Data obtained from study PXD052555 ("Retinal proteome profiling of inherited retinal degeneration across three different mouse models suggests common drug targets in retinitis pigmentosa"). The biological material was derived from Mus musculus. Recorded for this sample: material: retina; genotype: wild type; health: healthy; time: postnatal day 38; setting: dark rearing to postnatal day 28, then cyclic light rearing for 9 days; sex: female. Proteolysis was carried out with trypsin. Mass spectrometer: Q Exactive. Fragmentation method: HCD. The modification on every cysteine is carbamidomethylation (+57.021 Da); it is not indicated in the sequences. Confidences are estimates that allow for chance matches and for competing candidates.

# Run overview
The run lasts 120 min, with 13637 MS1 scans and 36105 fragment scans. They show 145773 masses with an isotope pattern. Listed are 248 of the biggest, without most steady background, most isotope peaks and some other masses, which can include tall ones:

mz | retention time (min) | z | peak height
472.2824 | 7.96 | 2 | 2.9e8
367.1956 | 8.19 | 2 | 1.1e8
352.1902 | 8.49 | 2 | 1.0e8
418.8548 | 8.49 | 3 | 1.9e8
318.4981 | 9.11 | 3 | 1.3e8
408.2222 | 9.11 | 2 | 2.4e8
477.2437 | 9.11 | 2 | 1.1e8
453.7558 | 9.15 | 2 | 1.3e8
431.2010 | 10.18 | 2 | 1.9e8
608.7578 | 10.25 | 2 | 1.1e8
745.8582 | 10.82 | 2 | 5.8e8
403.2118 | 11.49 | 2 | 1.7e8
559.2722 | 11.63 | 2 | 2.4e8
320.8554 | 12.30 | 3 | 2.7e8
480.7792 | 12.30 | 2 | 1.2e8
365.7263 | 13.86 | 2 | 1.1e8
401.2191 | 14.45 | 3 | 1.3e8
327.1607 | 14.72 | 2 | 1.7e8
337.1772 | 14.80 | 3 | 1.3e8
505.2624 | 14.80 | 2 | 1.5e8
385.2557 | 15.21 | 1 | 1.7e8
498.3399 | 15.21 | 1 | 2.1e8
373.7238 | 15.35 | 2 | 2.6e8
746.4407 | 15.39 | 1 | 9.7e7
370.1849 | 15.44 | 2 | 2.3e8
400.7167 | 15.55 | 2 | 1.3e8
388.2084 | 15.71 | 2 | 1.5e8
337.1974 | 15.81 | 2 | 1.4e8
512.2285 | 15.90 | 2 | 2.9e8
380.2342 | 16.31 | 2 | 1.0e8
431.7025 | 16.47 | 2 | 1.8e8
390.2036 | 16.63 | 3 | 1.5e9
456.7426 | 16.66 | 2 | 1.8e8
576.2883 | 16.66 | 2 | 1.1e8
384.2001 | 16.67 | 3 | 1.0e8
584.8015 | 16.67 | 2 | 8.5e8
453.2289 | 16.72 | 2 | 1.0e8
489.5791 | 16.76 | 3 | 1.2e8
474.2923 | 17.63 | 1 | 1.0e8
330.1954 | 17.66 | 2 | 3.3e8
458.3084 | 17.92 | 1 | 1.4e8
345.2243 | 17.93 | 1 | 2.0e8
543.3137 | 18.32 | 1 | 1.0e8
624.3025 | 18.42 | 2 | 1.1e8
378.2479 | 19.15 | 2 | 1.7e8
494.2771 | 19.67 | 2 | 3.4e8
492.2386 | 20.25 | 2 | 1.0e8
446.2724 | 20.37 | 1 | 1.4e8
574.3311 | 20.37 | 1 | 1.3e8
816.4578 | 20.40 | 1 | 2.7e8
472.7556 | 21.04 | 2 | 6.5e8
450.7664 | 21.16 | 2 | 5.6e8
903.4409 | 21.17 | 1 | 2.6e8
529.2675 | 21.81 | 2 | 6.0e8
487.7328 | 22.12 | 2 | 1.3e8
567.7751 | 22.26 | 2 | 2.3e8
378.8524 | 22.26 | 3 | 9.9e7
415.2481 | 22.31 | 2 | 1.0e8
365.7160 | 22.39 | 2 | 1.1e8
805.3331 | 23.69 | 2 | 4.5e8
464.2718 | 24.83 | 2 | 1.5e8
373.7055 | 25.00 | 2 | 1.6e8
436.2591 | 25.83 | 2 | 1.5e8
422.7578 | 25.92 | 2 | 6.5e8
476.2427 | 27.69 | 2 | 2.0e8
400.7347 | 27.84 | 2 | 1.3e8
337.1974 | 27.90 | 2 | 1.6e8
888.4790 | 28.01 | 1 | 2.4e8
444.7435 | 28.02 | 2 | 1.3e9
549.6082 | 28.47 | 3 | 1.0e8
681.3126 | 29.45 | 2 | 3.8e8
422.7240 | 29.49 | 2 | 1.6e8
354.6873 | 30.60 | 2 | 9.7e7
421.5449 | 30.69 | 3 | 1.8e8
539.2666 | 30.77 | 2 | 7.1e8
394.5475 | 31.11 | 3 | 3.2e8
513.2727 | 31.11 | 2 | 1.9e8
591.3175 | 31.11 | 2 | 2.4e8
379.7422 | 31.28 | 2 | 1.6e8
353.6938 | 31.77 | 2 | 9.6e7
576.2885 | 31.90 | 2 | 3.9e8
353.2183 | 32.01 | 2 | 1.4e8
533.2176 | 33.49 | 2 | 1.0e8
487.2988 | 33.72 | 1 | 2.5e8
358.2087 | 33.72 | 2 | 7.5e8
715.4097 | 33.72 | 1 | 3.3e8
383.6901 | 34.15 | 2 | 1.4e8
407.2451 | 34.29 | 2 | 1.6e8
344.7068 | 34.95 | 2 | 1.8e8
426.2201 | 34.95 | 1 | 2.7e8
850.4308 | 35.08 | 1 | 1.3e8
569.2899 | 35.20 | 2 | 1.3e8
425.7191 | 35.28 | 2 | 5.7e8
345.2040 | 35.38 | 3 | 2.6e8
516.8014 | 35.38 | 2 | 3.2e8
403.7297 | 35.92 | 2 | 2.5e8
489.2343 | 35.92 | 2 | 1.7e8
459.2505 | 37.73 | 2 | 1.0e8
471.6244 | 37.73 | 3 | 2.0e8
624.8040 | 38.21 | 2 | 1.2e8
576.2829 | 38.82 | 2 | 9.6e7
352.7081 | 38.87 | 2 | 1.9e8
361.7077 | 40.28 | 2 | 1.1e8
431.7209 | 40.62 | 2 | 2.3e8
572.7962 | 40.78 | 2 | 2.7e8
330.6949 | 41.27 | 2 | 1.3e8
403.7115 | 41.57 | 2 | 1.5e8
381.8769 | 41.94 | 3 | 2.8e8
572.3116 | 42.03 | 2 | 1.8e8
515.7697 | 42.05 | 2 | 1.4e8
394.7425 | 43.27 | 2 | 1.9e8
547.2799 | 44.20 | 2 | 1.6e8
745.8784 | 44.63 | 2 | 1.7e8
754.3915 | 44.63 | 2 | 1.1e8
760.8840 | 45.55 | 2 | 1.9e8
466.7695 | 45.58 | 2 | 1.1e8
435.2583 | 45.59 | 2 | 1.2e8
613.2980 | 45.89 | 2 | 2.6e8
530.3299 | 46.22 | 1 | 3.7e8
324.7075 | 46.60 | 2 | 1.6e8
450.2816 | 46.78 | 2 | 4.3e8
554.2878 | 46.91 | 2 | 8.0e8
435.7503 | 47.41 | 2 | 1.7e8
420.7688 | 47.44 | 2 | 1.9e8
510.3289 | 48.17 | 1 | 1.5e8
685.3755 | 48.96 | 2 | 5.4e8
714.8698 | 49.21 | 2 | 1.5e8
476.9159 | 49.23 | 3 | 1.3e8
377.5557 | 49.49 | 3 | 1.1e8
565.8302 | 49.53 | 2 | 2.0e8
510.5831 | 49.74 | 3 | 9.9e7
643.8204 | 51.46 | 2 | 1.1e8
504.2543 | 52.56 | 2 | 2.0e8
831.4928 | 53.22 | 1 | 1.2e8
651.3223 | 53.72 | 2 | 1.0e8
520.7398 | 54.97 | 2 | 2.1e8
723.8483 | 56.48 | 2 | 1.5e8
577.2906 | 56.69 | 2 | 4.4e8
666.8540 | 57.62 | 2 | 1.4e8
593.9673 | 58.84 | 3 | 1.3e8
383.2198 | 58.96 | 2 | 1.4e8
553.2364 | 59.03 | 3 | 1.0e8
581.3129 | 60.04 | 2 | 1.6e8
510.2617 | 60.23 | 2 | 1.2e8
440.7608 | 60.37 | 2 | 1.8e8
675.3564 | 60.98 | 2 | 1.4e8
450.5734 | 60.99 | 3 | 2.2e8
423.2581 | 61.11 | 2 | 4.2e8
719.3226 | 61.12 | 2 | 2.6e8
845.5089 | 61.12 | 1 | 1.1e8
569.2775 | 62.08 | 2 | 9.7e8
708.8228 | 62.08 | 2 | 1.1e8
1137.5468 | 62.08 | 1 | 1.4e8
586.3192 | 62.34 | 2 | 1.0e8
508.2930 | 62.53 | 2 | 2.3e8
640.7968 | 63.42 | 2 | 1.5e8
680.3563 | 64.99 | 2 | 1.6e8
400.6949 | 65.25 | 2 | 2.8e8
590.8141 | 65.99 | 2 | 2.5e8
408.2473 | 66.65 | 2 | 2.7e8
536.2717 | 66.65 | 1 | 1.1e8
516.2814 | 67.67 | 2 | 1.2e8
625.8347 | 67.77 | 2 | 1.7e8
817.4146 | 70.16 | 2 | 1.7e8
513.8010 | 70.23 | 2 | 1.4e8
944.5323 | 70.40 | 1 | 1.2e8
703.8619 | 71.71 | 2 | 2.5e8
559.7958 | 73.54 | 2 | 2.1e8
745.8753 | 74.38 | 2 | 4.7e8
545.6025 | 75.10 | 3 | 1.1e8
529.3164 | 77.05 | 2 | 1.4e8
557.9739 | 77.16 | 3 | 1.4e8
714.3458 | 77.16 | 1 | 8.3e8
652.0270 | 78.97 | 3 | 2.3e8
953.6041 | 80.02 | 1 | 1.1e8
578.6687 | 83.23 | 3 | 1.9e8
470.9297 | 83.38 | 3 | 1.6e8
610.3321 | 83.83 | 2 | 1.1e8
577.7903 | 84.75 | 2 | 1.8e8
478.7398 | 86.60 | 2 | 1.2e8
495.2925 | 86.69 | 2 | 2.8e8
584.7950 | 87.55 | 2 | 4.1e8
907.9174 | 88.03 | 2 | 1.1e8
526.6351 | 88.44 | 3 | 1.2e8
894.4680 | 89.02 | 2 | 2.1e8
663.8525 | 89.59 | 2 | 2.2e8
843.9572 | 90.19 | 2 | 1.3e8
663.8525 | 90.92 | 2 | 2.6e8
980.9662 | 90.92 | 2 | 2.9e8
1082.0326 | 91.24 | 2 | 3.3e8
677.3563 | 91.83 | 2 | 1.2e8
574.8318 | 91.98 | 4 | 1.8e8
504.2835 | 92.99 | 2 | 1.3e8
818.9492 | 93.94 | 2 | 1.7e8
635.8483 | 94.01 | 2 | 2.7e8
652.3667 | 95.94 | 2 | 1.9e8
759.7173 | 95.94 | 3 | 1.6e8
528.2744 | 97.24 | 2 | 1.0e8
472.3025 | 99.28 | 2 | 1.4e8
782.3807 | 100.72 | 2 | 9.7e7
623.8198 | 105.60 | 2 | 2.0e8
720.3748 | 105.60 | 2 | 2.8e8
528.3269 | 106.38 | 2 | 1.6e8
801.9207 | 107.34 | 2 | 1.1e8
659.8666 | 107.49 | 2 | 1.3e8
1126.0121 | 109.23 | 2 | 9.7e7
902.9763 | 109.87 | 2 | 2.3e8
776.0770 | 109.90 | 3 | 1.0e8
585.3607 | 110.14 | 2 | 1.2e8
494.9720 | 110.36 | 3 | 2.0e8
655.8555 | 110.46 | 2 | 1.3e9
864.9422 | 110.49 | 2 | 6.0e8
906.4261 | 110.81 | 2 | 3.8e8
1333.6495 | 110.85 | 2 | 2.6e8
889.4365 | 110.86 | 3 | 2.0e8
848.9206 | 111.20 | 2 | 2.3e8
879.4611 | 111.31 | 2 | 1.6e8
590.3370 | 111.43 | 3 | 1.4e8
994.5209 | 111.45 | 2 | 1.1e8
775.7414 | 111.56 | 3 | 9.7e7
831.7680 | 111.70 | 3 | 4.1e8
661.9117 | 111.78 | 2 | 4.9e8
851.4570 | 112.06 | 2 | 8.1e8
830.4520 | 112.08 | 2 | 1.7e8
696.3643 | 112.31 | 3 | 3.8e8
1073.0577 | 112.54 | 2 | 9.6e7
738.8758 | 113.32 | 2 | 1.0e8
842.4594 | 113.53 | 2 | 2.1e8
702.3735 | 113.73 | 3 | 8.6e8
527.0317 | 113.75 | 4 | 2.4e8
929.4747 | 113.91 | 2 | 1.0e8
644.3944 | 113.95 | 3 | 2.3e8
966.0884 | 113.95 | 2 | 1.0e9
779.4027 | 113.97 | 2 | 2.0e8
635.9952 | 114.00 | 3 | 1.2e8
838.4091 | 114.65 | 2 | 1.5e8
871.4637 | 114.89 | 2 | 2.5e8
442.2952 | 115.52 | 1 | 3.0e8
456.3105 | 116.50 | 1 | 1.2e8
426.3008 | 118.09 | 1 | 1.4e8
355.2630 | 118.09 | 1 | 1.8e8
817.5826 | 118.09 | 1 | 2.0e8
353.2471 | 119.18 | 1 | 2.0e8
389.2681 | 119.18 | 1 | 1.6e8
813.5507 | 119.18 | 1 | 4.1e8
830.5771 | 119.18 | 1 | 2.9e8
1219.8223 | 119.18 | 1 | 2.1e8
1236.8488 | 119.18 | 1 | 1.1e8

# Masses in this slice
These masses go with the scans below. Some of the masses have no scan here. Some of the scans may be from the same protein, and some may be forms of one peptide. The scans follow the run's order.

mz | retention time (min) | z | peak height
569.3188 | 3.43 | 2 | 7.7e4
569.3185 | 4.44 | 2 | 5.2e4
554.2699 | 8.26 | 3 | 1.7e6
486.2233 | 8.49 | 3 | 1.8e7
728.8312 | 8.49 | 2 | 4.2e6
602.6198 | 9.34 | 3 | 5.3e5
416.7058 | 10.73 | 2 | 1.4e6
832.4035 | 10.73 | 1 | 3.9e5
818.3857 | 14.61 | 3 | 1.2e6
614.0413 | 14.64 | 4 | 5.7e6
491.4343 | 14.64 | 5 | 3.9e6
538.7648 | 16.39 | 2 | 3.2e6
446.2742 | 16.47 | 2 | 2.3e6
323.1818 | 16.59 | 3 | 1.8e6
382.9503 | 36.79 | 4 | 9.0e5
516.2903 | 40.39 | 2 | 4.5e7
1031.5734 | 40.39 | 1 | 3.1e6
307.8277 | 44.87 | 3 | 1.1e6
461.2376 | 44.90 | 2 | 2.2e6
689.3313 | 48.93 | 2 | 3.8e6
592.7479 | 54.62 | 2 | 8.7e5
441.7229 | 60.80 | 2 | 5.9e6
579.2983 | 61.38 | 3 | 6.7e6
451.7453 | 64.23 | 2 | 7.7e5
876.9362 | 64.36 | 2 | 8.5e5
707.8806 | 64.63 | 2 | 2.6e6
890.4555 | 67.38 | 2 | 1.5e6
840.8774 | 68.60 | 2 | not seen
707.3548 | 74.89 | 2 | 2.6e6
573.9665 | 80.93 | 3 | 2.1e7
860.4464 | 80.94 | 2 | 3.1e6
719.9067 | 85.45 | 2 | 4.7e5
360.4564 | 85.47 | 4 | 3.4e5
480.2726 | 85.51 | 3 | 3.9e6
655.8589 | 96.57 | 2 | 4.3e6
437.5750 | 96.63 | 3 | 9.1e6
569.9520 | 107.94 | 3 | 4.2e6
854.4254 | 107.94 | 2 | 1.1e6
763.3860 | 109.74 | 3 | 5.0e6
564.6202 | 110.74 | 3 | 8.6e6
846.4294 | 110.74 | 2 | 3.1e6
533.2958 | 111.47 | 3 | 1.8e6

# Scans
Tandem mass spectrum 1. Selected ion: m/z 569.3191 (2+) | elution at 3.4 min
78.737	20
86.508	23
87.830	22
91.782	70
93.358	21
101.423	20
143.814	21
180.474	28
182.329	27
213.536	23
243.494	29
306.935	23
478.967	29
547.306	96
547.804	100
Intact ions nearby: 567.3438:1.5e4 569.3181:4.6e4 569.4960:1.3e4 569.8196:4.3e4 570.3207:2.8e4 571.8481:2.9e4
Shortlist:
1) RNLYM[Oxidation]RIR [0.60]
Labelled peaks: 547.31: b4

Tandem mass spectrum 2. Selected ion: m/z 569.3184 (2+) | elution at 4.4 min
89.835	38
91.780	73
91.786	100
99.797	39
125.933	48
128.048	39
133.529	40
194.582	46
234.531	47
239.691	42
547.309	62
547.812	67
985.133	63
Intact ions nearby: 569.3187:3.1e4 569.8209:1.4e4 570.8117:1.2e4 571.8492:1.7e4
Shortlist:
1) RNLYM[Oxidation]RIR [0.60]
Labelled peaks: 547.31: b4

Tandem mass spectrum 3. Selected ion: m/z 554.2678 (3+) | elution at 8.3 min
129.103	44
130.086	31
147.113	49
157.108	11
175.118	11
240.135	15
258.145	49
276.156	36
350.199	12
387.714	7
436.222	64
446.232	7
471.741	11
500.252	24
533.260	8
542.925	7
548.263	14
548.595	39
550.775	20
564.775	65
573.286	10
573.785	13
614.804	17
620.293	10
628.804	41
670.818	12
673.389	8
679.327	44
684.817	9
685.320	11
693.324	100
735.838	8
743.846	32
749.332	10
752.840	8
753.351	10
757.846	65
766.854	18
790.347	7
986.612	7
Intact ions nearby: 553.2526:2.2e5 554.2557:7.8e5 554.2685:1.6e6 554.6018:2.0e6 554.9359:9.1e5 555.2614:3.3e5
Shortlist:
1) RSPTTRGDAGEQEEK [0.99]
Labelled peaks: 693.32: b13++ | 757.85: b14++ | 564.78: b11++ | 436.22: b8++ | 258.15: y2-H2O | 147.11: y1 | 129.10: y1-H2O | 628.80: b12++ | 548.60: p-NH3+++ | 276.16: y2 | 743.85: y14-H2O++ | 130.09: y1-NH3 | 500.25: b10++ | 548.26: p-H2O+++ | 350.20: b6++ | 685.32: b13-NH3++ M+1 | 471.74: b9++ | 749.33: b14-NH3++ | 620.29: b12-NH3++ | 684.82: b13-NH3++ | 533.26: y4 | 752.84: y14++

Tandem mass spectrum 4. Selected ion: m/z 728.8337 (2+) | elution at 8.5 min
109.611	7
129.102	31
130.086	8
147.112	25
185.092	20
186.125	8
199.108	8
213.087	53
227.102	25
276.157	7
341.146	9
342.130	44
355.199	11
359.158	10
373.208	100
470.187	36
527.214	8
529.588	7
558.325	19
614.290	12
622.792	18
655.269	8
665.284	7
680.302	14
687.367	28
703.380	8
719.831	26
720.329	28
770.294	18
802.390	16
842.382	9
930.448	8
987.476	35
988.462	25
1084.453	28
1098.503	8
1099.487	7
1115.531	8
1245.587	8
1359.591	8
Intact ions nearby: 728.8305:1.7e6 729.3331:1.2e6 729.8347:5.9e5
Shortlist:
1) PDEQGQDEGKPEK [0.99]
Labelled peaks: 373.21: y3 | 213.09: b2 | 342.13: b3 | 470.19: b4 | 987.48: y9 | 129.10: y1-H2O | 720.33: p-H2O++ M+1 | 687.37: y6 | 1084.45: b10 | 719.83: p-H2O++ | 227.10: int. PE | 147.11: y1 | 185.09: a2 | 558.33: y5 | 622.79: y11++ | 770.29: b7 | 802.39: y7 | 680.30: y12++ | 355.20: y3-H2O | 930.45: y8 | 1359.59: y12 | 186.13: int. GK | 130.09: y1-NH3 | 527.21: b5 | 199.11: int. PE-CO | 655.27: b6 | 1098.50: y10-NH3 | 1115.53: y10 | 276.16: y2

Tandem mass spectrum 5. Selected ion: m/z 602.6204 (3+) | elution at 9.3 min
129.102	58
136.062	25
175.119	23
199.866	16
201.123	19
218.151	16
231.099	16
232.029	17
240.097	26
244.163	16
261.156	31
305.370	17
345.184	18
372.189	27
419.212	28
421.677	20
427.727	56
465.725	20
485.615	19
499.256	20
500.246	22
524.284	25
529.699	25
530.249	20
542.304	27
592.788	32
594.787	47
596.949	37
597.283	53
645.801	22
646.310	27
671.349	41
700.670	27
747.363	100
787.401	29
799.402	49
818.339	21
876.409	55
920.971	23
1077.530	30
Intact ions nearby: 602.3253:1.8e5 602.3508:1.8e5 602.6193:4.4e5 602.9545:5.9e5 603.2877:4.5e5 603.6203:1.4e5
Shortlist:
1) RKQEEQMETEQQNK [0.99]
Labelled peaks: 747.36: y6 | 129.10: y1-H2O | 876.41: y7 | 597.28: p-NH3+++ M+1 | 799.40: b6 | 671.35: b5 | 596.95: p-NH3+++ | 261.16: y2 | 646.31: y5 | 542.30: b4 | 372.19: y3-NH3 | 500.25: y4-NH3 | 530.25: b8++ | 465.73: b7++ | 231.10: int. ET

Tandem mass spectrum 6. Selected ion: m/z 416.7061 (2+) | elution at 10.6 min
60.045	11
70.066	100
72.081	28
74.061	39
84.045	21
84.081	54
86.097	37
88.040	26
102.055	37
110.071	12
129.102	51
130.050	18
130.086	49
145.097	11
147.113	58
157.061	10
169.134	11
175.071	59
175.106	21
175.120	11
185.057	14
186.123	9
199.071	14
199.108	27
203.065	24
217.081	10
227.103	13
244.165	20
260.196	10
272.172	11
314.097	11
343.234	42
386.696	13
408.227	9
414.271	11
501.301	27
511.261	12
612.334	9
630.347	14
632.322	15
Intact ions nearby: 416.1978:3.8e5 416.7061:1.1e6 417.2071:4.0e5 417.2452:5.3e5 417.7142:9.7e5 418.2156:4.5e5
Shortlist:
1) DSESAPVK [0.99]
Labelled peaks: 70.07: immonium P | 175.07: a2 | 147.11: y1 | 84.08: immonium K-NH3 | 129.10: y1-H2O | 130.09: y1-NH3 | 343.23: y3 | 102.06: immonium E | 72.08: immonium V | 501.30: y5 | 88.04: a1 | 203.07: b2 | 84.05: immonium E-H2O | 630.35: y6 | 199.07: int. SE-H2O | 185.06: b2-H2O | 314.10: b3-H2O | 414.27: y4 | 60.05: immonium S | 217.08: int. SE | 612.33: y6-H2O

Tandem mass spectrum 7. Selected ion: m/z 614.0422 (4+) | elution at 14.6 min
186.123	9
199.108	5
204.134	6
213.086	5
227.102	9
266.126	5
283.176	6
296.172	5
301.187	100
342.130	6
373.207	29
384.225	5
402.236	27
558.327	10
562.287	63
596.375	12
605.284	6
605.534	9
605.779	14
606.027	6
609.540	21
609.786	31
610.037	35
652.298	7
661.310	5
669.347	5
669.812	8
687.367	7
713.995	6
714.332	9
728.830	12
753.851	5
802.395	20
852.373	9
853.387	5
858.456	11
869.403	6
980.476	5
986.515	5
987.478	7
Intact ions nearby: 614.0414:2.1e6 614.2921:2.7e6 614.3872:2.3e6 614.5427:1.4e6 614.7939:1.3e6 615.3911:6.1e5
Against scan 4, the neutral mass is about 996.49 Da heavier. Shared peaks include scan 4's y3, y5, y6, y7 and y9.
Shortlist:
1) QGKPEEEAKPDEQGQDEGKPEK [0.90]
Labelled peaks: 610.04: p-NH3++++ M+1 | 609.79: p-NH3++++ | 373.21: y3 | 609.54: p-H2O++++ | 802.40: y7 | 728.83: y13++ | 558.33: y5 | 852.37: b8-NH3 | 714.33: y19+++ M+1 | 669.81: b12++ | 652.30: b6-NH3 | 687.37: y6 | 987.48: y9 | 605.28: b11++ | 714.00: y19+++ | 869.40: b8 | 283.18: int. GKP | 342.13: int. PDE | 296.17: b3-H2O | 980.48: b9-NH3

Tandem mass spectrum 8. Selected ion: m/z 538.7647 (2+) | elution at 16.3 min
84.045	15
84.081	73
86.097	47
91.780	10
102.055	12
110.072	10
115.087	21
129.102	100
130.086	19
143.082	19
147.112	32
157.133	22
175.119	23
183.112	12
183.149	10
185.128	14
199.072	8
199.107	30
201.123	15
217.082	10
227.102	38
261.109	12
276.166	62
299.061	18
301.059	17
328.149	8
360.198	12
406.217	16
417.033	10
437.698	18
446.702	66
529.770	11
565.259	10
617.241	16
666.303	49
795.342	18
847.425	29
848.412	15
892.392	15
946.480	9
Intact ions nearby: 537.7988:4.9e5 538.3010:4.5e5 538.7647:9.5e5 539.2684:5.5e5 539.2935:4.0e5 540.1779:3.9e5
Shortlist:
1) LAPETSSDTR [0.99]
Labelled peaks: 446.70: y8++ | 276.17: y2 | 666.30: y6 | 86.10: immonium L/I | 175.12: y1 | 157.13: a2 | 437.70: y8-H2O++ | 795.34: y7 | 617.24: int. PETSSD | 892.39: y8 | 84.05: immonium E-H2O | 185.13: b2 | 102.06: immonium E | 565.26: y5 | 328.15: int. PET

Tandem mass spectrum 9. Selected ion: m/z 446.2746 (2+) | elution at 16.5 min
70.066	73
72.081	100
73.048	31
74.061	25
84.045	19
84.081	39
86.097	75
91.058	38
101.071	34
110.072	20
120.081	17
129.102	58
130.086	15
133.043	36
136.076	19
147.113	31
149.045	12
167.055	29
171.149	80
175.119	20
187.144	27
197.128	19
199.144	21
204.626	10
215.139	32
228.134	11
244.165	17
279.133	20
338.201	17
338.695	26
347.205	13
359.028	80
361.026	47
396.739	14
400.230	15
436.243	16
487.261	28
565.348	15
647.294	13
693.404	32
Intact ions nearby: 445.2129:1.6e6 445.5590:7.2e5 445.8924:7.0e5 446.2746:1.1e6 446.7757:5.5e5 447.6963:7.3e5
Shortlist:
1) VVQVYRK [0.98]
Labelled peaks: 72.08: immonium V | 171.15: a2 | 129.10: y1-H2O | 84.08: immonium K-NH3 | 101.07: immonium Q | 693.40: y5 | 147.11: y1 | 338.70: y5-NH3++ | 199.14: b2 | 84.05: immonium Q-NH3 | 136.08: immonium Y | 130.09: y1-NH3 | 565.35: y4 | 396.74: y6++ | 347.21: y5++

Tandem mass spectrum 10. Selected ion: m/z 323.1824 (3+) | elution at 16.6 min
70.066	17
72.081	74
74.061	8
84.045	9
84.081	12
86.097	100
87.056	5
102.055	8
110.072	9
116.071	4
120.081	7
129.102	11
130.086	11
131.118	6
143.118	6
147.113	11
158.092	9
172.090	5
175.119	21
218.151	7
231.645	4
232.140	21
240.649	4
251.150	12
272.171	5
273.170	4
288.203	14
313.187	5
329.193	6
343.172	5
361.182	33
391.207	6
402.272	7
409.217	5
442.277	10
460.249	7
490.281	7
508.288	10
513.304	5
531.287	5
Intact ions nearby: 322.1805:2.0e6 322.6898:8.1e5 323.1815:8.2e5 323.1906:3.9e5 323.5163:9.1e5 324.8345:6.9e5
Shortlist:
1) LHGTVVEGR [0.95]
Labelled peaks: 86.10: immonium L/I | 72.08: immonium V | 361.18: y3 | 175.12: y1 | 232.14: y2 | 251.15: b2 | 508.29: b5 | 110.07: immonium H | 158.09: y1-NH3 | 84.05: immonium E-H2O | 74.06: immonium T | 102.06: immonium E | 460.25: y4 | 490.28: b5-H2O | 391.21: b4-H2O | 409.22: b4 | 343.17: y3-H2O | 172.09: y3-H2O++

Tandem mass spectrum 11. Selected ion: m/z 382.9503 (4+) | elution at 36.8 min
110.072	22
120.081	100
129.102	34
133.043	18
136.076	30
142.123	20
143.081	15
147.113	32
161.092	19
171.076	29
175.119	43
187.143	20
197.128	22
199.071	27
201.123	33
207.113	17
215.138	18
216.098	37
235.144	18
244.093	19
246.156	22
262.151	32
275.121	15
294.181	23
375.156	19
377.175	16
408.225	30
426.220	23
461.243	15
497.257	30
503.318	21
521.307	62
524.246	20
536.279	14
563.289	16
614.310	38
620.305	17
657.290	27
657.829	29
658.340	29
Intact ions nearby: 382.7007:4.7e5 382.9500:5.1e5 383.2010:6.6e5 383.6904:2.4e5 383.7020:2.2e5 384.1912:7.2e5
Shortlist:
1) LTSFRPVACANHR [0.99]
Labelled peaks: 120.08: immonium F | 175.12: y1 | 614.31: y10++ | 497.26: y4 | 657.83: y11++ | 657.29: y5 | 426.22: y3 | 197.13: b2-H2O | 110.07: immonium H | 187.14: a2 | 215.14: b2 | 133.04: immonium C(cam)

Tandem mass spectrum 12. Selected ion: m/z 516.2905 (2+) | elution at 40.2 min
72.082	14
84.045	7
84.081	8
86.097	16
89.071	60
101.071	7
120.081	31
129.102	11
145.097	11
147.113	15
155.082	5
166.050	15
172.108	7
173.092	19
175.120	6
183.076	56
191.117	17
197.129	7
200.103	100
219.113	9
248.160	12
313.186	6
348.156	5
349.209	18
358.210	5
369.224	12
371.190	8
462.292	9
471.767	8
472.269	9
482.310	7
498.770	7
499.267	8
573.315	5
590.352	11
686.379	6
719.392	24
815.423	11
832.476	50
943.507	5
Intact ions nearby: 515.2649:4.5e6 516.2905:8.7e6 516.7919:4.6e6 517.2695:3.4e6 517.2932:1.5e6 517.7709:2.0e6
Shortlist:
1) AQLEQLTTK [0.99]
Labelled peaks: 200.10: b2 | 183.08: b2-NH3 | 832.48: y7 | 719.39: y6 | 349.21: y3 | 86.10: immonium L/I | 147.11: y1 | 248.16: y2 | 590.35: y5 | 129.10: y1-H2O | 462.29: y4 | 472.27: y8-H2O++ M+1 | 371.19: int. QLE | 471.77: y8-H2O++ | 84.08: immonium K-NH3 | 172.11: a2 | 101.07: immonium Q | 84.05: immonium E-H2O | 313.19: b3 | 943.51: y8-NH3
Another precursor seems to contribute: FAELQSPNK, 2+, precursor 517.27. Ions: 219.11: b2 | 348.16: b3 | 358.21: y3 | 686.38: y6 | 815.42: y7

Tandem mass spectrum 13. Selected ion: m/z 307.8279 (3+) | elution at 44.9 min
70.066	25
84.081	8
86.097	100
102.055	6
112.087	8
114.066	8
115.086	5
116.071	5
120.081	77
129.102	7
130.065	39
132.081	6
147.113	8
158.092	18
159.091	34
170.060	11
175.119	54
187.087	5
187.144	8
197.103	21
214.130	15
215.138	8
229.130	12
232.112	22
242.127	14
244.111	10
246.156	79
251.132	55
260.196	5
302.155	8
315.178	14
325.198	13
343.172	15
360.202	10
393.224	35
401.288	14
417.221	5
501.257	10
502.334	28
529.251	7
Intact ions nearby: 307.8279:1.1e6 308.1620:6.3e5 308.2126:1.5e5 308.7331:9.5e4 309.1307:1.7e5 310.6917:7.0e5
Shortlist:
1) GREWFAR [0.99]
Labelled peaks: 246.16: y2 | 120.08: immonium F | 175.12: y1 | 393.22: y3 | 159.09: immonium W | 197.10: b2-NH3 | 158.09: y1-NH3 | 343.17: b3 | 214.13: b2 | 315.18: a3 | 229.13: y2-NH3 | 501.26: a4 | 302.16: p-NH3+++ | 112.09: immonium R-NH3 | 529.25: b4 | 102.06: immonium E

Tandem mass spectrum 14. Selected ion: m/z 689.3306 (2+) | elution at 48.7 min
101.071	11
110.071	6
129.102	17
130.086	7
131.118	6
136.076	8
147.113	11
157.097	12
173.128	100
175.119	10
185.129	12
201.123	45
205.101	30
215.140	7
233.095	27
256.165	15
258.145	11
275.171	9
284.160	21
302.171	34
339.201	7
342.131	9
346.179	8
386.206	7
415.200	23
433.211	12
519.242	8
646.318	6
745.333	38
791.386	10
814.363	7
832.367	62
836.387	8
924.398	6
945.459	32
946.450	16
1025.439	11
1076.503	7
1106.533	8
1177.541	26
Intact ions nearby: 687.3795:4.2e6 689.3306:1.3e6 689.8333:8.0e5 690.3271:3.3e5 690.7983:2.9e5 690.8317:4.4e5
Shortlist:
1) TVTMISPEDEQK [0.99]
Labelled peaks: 173.13: a2 | 832.37: y7 | 201.12: b2 | 745.33: y6 | 302.17: b3 | 945.46: y8 | 205.10: int. TM-CO | 233.10: int. TM | 1177.54: y10 | 415.20: b4-H2O | 284.16: b3-H2O | 129.10: y1-H2O | 433.21: b4 | 147.11: y1 | 101.07: immonium Q | 258.15: y2-NH3 | 275.17: y2 | 342.13: int. PED | 346.18: int. TMI | 519.24: y4 | 130.09: y1-NH3 | 1076.50: y9 | 386.21: y3-H2O | 814.36: y7-H2O

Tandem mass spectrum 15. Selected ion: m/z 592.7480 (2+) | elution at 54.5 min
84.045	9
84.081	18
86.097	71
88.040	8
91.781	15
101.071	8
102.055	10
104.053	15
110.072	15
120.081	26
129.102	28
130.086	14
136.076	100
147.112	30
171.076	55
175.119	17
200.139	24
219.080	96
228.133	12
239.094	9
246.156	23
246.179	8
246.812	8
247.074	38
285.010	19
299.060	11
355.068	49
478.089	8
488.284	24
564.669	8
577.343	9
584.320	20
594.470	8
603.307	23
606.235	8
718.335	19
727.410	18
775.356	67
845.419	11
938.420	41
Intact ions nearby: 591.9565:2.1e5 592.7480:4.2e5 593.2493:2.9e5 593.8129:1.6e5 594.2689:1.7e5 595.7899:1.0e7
Shortlist:
1) DMYGDDLEAR [0.99]
Labelled peaks: 136.08: immonium Y | 219.08: a2 | 86.10: immonium L/I | 775.36: y7 | 938.42: y8 | 247.07: b2 | 488.28: y4 | 246.16: y2 | 603.31: y5 | 718.34: y6 | 175.12: y1 | 104.05: immonium M | 102.06: immonium E | 84.05: immonium E-H2O | 88.04: a1

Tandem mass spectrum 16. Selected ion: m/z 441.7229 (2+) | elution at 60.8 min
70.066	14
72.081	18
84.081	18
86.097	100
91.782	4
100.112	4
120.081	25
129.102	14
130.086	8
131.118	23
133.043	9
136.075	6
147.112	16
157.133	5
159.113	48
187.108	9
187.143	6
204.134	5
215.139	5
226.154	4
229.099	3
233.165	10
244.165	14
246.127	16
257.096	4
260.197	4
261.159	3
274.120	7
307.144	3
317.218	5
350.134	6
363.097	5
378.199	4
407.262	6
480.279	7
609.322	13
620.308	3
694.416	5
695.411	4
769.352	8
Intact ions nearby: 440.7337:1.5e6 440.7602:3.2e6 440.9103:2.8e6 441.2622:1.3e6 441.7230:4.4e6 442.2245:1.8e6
Shortlist:
1) LCSDFLK [0.99]
Labelled peaks: 86.10: immonium L/I | 120.08: immonium F | 84.08: immonium K-NH3 | 246.13: a2 | 147.11: y1 | 129.10: y1-H2O | 609.32: y5 | 233.17: int. FL-CO | 133.04: immonium C(cam) | 769.35: y6 | 130.09: y1-NH3 | 274.12: b2 | 350.13: int. SDF | 407.26: y3 | 363.10: int. CSD | 260.20: y2 | 261.16: int. FL

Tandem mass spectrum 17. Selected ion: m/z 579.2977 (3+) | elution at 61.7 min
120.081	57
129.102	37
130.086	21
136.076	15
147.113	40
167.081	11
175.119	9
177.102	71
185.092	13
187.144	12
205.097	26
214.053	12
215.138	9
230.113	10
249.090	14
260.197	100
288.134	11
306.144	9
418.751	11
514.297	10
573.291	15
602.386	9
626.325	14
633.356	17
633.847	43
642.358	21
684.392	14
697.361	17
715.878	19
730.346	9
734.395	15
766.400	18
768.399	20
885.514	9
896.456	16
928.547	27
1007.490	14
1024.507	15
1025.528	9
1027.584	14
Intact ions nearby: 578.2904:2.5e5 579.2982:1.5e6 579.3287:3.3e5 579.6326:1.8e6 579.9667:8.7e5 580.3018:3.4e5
Shortlist:
1) GFTM[Oxidation]QQAAGLRPSDLK [0.90]
Labelled peaks: 260.20: y2 | 177.10: a2 | 120.08: immonium F | 633.85: y12-NH3++ | 147.11: y1 | 129.10: y1-H2O | 205.10: b2 | 642.36: y12++ | 130.09: y1-NH3 | 715.88: y13++ | 766.40: y14++ | 633.36: y12-H2O++ | 573.29: p-H2O+++ | 734.40: y14-CH4SO++ | 1027.58: y10 | 249.09: int. TM[Oxidation] | 185.09: int. PS | 167.08: int. PS-H2O | 288.13: b3-H2O | 514.30: y10++ | 306.14: b3 | 885.51: y8

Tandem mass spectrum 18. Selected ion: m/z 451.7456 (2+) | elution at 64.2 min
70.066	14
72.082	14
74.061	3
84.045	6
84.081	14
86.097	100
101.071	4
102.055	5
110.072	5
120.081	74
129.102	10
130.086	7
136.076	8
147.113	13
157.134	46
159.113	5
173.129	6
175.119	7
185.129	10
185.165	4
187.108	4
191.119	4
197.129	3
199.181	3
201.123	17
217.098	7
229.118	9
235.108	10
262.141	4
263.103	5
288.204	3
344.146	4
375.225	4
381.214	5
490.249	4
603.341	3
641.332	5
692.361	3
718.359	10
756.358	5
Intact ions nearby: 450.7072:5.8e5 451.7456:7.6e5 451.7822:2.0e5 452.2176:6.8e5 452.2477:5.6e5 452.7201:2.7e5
Shortlist:
1) ALDIDLDK [0.95]
Labelled peaks: 86.10: immonium L/I | 157.13: a2 | 201.12: int. LD-CO | 84.08: immonium K-NH3 | 147.11: y1 | 718.36: y6 | 185.13: b2 | 129.10: y1-H2O | 229.12: int. LD | 130.09: y1-NH3 | 344.15: int. DID | 375.23: y3 | 490.25: y4 | 262.14: y2 | 603.34: y5

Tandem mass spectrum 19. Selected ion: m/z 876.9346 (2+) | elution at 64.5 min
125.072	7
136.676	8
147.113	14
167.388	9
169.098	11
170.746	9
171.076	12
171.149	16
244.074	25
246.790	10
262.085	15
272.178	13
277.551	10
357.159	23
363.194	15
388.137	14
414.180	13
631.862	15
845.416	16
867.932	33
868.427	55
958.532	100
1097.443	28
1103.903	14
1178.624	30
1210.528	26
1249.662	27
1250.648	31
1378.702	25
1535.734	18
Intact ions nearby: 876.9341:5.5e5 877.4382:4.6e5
Shortlist:
1) CTIEAGYPGVLSSRDK [0.90]
Labelled peaks: 958.53: y9 | 868.43: p-NH3++ | 867.93: p-H2O++ | 1178.62: y11 | 1249.66: y12 | 244.07: b2-H2O | 1378.70: y13 | 357.16: b3-H2O | 262.09: b2 | 147.11: y1

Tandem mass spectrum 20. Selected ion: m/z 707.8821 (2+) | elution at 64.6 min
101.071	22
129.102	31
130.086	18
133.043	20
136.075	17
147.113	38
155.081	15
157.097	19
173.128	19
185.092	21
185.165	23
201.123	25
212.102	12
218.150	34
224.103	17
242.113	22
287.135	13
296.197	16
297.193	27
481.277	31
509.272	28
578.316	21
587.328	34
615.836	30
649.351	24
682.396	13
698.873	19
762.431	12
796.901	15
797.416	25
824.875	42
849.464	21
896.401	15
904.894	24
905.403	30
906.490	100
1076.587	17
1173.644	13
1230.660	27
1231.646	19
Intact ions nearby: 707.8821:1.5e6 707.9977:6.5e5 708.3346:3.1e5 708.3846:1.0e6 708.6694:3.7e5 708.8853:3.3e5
Shortlist:
1) PSGPGLGSLASSSVAK [0.99]
Labelled peaks: 906.49: y10 | 147.11: y1 | 218.15: y2 | 587.33: y13++ | 129.10: y1-H2O | 481.28: a6 | 615.84: y14++ | 509.27: b6 | 1230.66: y14 | 201.12: y2-NH3 | 649.35: y7 | 242.11: b3 | 849.46: y9 | 578.32: y6 | 185.09: b2 | 157.10: a2 | 698.87: p-H2O++ | 130.09: y1-NH3 | 1076.59: y12 | 224.10: b3-H2O | 155.08: int. GP | 1173.64: y13 | 762.43: y8 | 212.10: int. GPG

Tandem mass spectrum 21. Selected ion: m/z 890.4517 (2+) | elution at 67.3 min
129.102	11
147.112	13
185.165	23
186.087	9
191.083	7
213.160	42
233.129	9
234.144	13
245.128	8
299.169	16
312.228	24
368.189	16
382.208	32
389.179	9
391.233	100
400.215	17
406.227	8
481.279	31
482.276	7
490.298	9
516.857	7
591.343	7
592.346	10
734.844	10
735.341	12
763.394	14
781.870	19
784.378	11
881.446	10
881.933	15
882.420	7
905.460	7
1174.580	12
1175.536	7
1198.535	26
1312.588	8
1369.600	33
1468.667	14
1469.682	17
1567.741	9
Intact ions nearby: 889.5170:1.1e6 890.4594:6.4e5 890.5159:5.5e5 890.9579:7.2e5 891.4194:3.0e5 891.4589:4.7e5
Shortlist:
1) LVVVEFSAKWCGPCK [0.90]
Labelled peaks: 213.16: b2 | 1369.60: y11 | 312.23: b3 | 185.17: a2 | 1469.68: y12 M+1 | 881.93: p-NH3++ | 1468.67: y12 | 147.11: y1 | 735.34: y12++ M+1 | 129.10: y1-H2O | 784.38: y13++ | 881.45: p-H2O++ | 734.84: y12++ | 1567.74: y13

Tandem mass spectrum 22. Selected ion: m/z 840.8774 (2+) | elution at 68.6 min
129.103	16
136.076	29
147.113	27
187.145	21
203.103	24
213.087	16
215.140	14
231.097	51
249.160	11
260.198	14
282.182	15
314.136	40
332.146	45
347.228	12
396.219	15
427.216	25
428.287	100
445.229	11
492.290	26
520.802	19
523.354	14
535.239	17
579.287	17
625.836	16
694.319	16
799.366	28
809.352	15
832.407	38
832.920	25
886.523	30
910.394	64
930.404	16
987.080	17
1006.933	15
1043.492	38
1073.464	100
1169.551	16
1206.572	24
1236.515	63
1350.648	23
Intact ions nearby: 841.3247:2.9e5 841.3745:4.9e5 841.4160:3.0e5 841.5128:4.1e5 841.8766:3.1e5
Shortlist:
1) TETLYYTDDTAMTR [0.99]
Labelled peaks: 1073.46: y9 | 910.39: y8 | 1236.52: y10 | 231.10: b2 | 332.15: b3 | 314.14: b3-H2O | 136.08: immonium Y | 427.22: b4-H2O | 203.10: a2 | 187.15: int. TL-CO | 579.29: y5 | 213.09: b2-H2O | 694.32: y6 | 809.35: y7 | 215.14: int. TL | 445.23: b4

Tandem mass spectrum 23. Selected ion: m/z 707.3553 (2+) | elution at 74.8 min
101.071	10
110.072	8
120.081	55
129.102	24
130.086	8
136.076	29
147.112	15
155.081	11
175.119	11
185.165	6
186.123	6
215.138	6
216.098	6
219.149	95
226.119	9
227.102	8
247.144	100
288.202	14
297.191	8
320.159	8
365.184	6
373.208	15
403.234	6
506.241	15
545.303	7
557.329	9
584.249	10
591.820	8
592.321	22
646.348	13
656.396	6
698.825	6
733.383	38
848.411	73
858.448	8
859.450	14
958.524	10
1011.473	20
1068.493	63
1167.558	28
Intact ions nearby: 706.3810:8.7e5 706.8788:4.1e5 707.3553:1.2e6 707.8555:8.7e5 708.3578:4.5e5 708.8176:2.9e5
Shortlist:
1) VFVGYN[Deamidated]STGAELR [0.99]
Labelled peaks: 247.14: b2 | 219.15: a2 | 848.41: y8 | 1068.49: y10 | 120.08: immonium F | 733.38: y7 | 136.08: immonium Y | 1167.56: y11 | 1011.47: y9 | 506.24: y9++ | 288.20: y2 | 646.35: y6 | 175.12: y1 | 320.16: int. VGY | 545.30: y5 | 403.23: b4

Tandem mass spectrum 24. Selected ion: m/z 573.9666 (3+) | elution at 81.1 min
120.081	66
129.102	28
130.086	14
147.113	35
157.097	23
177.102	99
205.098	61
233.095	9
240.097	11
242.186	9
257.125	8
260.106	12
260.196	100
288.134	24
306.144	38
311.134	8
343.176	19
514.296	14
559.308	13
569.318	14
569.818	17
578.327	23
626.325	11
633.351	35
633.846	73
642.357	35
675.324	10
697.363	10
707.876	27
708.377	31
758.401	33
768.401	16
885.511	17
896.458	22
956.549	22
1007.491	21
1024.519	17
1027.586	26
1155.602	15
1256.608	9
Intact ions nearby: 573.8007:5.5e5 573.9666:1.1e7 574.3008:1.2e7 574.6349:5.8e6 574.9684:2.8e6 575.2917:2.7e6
Compared with scan 17, this peptide measures about 15.99 Da lighter. Shared peaks include scan 17's b2, b3, y1, y2, y8, y10, y10++ and y12++. Shifted by that mass, divided by the ion's charge: that scan's y13++ to 707.88, y14++ to 758.40.
Shortlist:
1) GFTMQQAAGLRPSDLK [0.99]
Labelled peaks: 260.20: y2 | 177.10: a2 | 633.85: y12-NH3++ | 120.08: immonium F | 205.10: b2 | 306.14: b3 | 147.11: y1 | 642.36: y12++ | 633.35: y12-H2O++ | 758.40: y14++ | 708.38: y13++ M+1 | 129.10: y1-H2O | 707.88: y13++ | 1027.59: y10 | 288.13: b3-H2O | 578.33: y11++ | 956.55: y9 | 569.82: y11-NH3++ | 885.51: y8 | 514.30: y10++ | 130.09: y1-NH3 | 569.32: y11-H2O++ | 559.31: y5 | 260.11: int. MQ | 242.19: y2-H2O | 233.10: int. TM | 257.13: int. QQ

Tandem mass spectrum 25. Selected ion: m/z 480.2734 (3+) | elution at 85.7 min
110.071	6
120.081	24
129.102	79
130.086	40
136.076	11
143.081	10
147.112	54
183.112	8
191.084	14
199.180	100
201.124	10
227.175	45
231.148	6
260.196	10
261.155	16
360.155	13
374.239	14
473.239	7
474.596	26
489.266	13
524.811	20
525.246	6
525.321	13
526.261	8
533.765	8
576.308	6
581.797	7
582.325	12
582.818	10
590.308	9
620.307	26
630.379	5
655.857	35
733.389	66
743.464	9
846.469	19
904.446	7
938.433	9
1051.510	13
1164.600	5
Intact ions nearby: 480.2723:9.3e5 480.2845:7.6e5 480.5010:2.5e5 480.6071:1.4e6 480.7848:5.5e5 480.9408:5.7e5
Shortlist:
1) KFDVGRAYELLK [0.99]
Labelled peaks: 129.10: y1-H2O | 147.11: y1 | 130.09: y1-NH3 | 655.86: y11++ | 474.60: p-NH3+++ | 120.08: immonium F | 524.81: y9++ | 582.33: y10++ | 136.08: immonium Y | 260.20: y2 | 590.31: b10++ | 533.77: b9++ | 473.24: b4-NH3 | 581.80: b10-NH3++ | 525.25: b9-NH3++
Another precursor seems to contribute: ILLMDLNK, 2+, precursor 480.28. Ions: 227.18: b2 | 261.16: y2 | 374.24: y3 | 489.27: y4 | 620.31: y5 | 733.39: y6 | 846.47: y7

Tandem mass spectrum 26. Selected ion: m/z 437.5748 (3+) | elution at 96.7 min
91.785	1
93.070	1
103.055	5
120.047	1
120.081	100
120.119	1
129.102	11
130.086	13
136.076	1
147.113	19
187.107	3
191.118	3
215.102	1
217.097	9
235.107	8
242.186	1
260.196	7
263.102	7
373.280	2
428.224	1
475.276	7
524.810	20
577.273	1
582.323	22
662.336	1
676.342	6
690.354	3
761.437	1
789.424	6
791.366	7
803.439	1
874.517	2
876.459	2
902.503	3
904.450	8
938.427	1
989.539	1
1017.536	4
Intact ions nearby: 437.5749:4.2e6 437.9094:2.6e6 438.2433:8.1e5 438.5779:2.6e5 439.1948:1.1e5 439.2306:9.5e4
Against scan 25, the neutral mass is about 128.10 Da lighter. The peaks in common include that scan's y1, y2, y9++ and y10++.
Shortlist:
1) FDVGRAYELLK [0.99]
Labelled peaks: 120.08: immonium F | 582.32: y10++ | 524.81: y9++ | 147.11: y1 | 130.09: y1-NH3 | 129.10: y1-H2O | 235.11: a2 | 475.28: y8++ | 260.20: y2 | 263.10: b2 | 187.11: int. DV-CO | 874.52: y7-H2O | 373.28: y3 | 136.08: immonium Y | 938.43: b8 | 242.19: y2-H2O | 215.10: int. DV | 428.22: int. DVGR

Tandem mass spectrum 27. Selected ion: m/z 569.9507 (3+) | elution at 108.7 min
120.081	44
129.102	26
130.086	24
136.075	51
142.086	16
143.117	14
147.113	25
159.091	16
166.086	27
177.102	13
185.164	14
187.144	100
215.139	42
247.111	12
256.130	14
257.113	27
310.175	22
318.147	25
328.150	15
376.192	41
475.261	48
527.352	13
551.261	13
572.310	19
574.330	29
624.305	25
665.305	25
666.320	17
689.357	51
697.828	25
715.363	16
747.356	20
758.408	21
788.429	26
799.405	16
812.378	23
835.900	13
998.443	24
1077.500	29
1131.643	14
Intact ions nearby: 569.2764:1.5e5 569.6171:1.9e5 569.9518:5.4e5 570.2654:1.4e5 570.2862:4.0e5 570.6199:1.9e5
Shortlist:
1) TLVM[Oxidation]AVYDFDRFSK [0.90]
Labelled peaks: 187.14: a2 | 136.08: immonium Y | 120.08: immonium F | 215.14: b2 | 1077.50: y8 | 129.10: y1-H2O | 318.15: int. VM[Oxidation]A | 624.31: y10++ | 697.83: y11++ | 147.11: y1 | 130.09: y1-NH3 | 747.36: y12++ | 715.36: y12-CH4SO++ | 799.41: y6

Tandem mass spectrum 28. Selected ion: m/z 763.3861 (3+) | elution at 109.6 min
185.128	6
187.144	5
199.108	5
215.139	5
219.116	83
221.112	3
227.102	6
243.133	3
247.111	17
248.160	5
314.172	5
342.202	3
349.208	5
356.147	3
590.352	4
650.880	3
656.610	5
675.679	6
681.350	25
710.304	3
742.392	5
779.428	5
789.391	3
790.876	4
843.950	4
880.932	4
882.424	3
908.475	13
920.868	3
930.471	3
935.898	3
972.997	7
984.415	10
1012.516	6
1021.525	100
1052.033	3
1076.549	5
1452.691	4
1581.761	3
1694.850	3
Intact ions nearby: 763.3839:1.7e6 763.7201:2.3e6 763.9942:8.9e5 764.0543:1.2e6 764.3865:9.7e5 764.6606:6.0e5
Relative to scan 12, this peptide measures about 1256.57 Da heavier. Shared peaks include scan 12's y2, y3 and y5.
Shortlist:
1) M[Oxidation]VPEEEQELRAQLEQLTTK [0.99]
Labelled peaks: 1021.53: y17++ | 219.12: a2 | 681.35: y17+++ | 247.11: b2 | 908.48: y15++ | 973.00: y16++ | 1012.52: y17-H2O++ | 227.10: int. PE | 248.16: y2 | 215.14: int. LT | 349.21: y3 | 187.14: int. LT-CO | 199.11: int. PE-CO | 779.43: y13++ | 590.35: y5 | 843.95: y14++ | 650.88: y11++ | 243.13: int. EL | 356.15: int. PEE

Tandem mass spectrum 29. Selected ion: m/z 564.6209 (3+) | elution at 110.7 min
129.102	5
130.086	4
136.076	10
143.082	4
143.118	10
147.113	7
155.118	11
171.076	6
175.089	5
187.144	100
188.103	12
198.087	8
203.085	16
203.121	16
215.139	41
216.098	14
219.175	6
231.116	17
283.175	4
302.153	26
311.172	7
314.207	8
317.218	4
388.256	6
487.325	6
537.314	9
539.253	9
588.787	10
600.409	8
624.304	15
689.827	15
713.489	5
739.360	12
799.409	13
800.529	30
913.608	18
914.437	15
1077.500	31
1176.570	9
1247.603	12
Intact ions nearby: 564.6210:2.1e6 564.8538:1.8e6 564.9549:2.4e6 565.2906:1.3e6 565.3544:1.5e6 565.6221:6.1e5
Compared with scan 27, the neutral mass is about 15.99 Da lighter. The peaks in common include that scan's b2, y1, y6, y8 and y10++. Shifted by that mass, divided by the ion's charge: that scan's y11++ to 689.83, y12++ to 739.36.
Shortlist:
1) TLVMAVYDFDRFSK [0.99]
Labelled peaks: 187.14: a2 | 215.14: b2 | 1077.50: y8 | 302.15: int. VMA | 231.12: int. VM | 203.09: int. MA | 203.12: int. VM-CO | 914.44: y7 | 689.83: y11++ | 624.30: y10++ | 799.41: y6 | 739.36: y12++ | 1247.60: y10 | 588.79: y9++ | 136.08: immonium Y | 1176.57: y9 | 539.25: y8++ | 537.31: y4 | 314.21: b3 | 147.11: y1 | 129.10: y1-H2O | 175.09: int. MA-CO | 130.09: y1-NH3

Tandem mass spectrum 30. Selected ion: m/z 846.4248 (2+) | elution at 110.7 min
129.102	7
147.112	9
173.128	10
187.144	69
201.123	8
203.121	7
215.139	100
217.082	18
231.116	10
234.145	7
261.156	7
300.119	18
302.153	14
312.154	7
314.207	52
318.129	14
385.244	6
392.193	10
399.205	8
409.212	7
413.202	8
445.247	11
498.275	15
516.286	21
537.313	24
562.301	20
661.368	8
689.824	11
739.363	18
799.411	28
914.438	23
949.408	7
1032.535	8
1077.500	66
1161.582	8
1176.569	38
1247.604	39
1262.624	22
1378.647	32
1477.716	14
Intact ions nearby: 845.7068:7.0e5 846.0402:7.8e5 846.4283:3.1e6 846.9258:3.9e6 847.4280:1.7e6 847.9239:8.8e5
The same neutral mass as scan 29, at another charge and at about the same time. The peaks in common include that scan's y4, y6, y7, y8, y9, y10, y11++ and y12++.
Shortlist:
1) TLVMAVYDFDRFSK [0.99]
Labelled peaks: 215.14: b2 | 187.14: a2 | 1077.50: y8 | 314.21: b3 | 1247.60: y10 | 1176.57: y9 | 1378.65: y11 | 799.41: y6 | 537.31: y4 | 914.44: y7 | 516.29: b5 | 739.36: y12++ | 498.28: b5-H2O | 302.15: int. VMA | 1477.72: y12 | 689.82: y11++ | 445.25: b4 | 231.12: int. VM | 147.11: y1 | 234.15: y2 | 129.10: y1-H2O | 203.12: int. VM-CO

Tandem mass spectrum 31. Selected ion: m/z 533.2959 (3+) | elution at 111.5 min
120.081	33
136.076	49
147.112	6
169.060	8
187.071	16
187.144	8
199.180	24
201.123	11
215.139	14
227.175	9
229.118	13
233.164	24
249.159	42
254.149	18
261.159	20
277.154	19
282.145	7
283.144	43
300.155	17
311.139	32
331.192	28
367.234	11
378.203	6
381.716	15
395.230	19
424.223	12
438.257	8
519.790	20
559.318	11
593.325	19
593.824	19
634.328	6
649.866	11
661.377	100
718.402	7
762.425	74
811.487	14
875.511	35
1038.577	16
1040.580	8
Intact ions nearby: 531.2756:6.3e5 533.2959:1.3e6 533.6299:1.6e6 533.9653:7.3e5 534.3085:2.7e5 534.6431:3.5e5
Shortlist:
1) EGILFYITPNFRK [0.99]
Labelled peaks: 661.38: y5 | 762.43: y6 | 136.08: immonium Y | 283.14: int. FY-CO | 249.16: int. YI-CO | 875.51: y7 | 120.08: immonium F | 311.14: int. FY | 331.19: y5++ | 233.16: int. LF-CO | 199.18: int. IL-CO | 519.79: y8++ | 261.16: int. LF | 593.82: y9++ M+1 | 593.33: y9++ | 277.15: int. YI | 395.23: b4-H2O | 300.16: b3 | 1038.58: y8 | 187.07: b2 | 381.72: y6++ | 215.14: int. IT | 424.22: int. LFY | 649.87: y10++ | 227.18: int. IL | 169.06: b2-H2O | 187.14: int. IT-CO | 438.26: y7++ | 282.15: b3-H2O | 147.11: y1 | 378.20: int. YIT

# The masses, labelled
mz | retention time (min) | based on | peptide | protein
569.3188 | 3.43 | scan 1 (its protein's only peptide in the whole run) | RNLYM[Oxidation]RIR (uncertain) | Sptlc2 (or a close relative), if the peptide is right (rests on one peptide)
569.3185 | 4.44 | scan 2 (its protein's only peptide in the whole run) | RNLYM[Oxidation]RIR (uncertain) | Sptlc2 (or a close relative), if the peptide is right (rests on one peptide)
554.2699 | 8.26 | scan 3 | RSPTTRGDAGEQEEK | Kiaa0513
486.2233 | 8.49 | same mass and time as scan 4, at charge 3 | PDEQGQDEGKPEK | Tceal3
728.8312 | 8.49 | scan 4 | PDEQGQDEGKPEK | Tceal3
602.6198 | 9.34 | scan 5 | RKQEEQMETEQQNK | Psip1
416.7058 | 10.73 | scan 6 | DSESAPVK | Smarcc2
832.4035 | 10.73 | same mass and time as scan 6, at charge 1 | DSESAPVK | Smarcc2
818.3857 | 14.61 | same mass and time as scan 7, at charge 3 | QGKPEEEAKPDEQGQDEGKPEK | Tceal3
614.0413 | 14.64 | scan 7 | QGKPEEEAKPDEQGQDEGKPEK | Tceal3
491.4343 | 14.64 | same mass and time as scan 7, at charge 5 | QGKPEEEAKPDEQGQDEGKPEK | Tceal3
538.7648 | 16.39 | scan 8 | LAPETSSDTR | Amer2
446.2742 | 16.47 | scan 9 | VVQVYRK | Rpl26 (or a close relative)
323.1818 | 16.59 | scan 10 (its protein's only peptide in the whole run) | LHGTVVEGR | Rbfox1 (or a close relative) (rests on one peptide)
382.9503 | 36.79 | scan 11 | LTSFRPVACANHR | Cryba4
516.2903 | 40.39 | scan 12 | AQLEQLTTK | Rlbp1
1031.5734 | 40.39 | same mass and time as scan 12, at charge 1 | AQLEQLTTK | Rlbp1
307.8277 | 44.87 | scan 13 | GREWFAR | Kiaa0513
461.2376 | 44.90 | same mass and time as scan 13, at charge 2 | GREWFAR | Kiaa0513
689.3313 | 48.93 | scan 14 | TVTMISPEDEQK | Kiaa0513
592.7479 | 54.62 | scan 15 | DMYGDDLEAR | Snw1
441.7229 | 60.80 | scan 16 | LCSDFLK | Kiaa0513
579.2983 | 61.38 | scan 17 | GFTM[Oxidation]QQAAGLRPSDLK | Rlbp1
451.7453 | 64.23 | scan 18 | ALDIDLDK | Ap3d1
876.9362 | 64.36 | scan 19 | CTIEAGYPGVLSSRDK | Rlbp1
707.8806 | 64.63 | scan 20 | PSGPGLGSLASSSVAK | Amer2
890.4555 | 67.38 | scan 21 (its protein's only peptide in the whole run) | LVVVEFSAKWCGPCK | Txndc8 (rests on one peptide)
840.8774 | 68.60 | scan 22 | TETLYYTDDTAMTR | Adprs
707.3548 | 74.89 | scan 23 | VFVGYN[Deamidated]STGAELR | Syt1
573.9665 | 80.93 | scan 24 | GFTMQQAAGLRPSDLK | Rlbp1
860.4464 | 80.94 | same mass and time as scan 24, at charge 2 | GFTMQQAAGLRPSDLK | Rlbp1
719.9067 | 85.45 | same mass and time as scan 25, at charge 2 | KFDVGRAYELLK | Rlbp1
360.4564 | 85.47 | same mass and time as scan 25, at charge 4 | KFDVGRAYELLK | Rlbp1
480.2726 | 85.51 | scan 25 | KFDVGRAYELLK | Rlbp1
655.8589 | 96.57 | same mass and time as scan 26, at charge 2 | FDVGRAYELLK | Rlbp1
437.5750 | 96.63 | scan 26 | FDVGRAYELLK | Rlbp1
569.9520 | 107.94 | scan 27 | TLVM[Oxidation]AVYDFDRFSK | Syt1
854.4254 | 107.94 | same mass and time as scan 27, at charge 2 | TLVM[Oxidation]AVYDFDRFSK | Syt1
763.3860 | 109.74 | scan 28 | M[Oxidation]VPEEEQELRAQLEQLTTK | Rlbp1
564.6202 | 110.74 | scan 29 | TLVMAVYDFDRFSK | Syt1
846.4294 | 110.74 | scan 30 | TLVMAVYDFDRFSK | Syt1
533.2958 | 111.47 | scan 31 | EGILFYITPNFRK | Slc6a1

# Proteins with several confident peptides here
- Scans 3, 13, 14 and 16: 4 peptides of Uncharacterized protein KIAA0513 (Kiaa0513, Q8R0A7). These scans cover residues 132-138, 270-281, 318-332 and 375-381 of its 407 residues.
- Scans 4 and 7: 2 peptides of Transcription elongation factor A protein-like 3 (Tceal3, Q8R0A5). These scans cover residues 46-67 of its 200 residues.
- Scans 8 and 20: 2 peptides of APC membrane recruitment protein 2 (Amer2, Q8CCJ4). These scans cover residues 136-151 and 469-478 of its 672 residues.
- Scans 12, 17, 19, 24, 25, 26 and 28: 6 peptides of Retinaldehyde-binding protein 1 (Rlbp1, Q9Z275). These scans cover residues 10-28, 104-115, 138-153 and 206-221 of its 317 residues.
- Scans 23, 27, 29 and 30: 2 peptides of Synaptotagmin-1 (Syt1, P46096). These scans cover residues 223-236 and 376-388 of its 421 residues.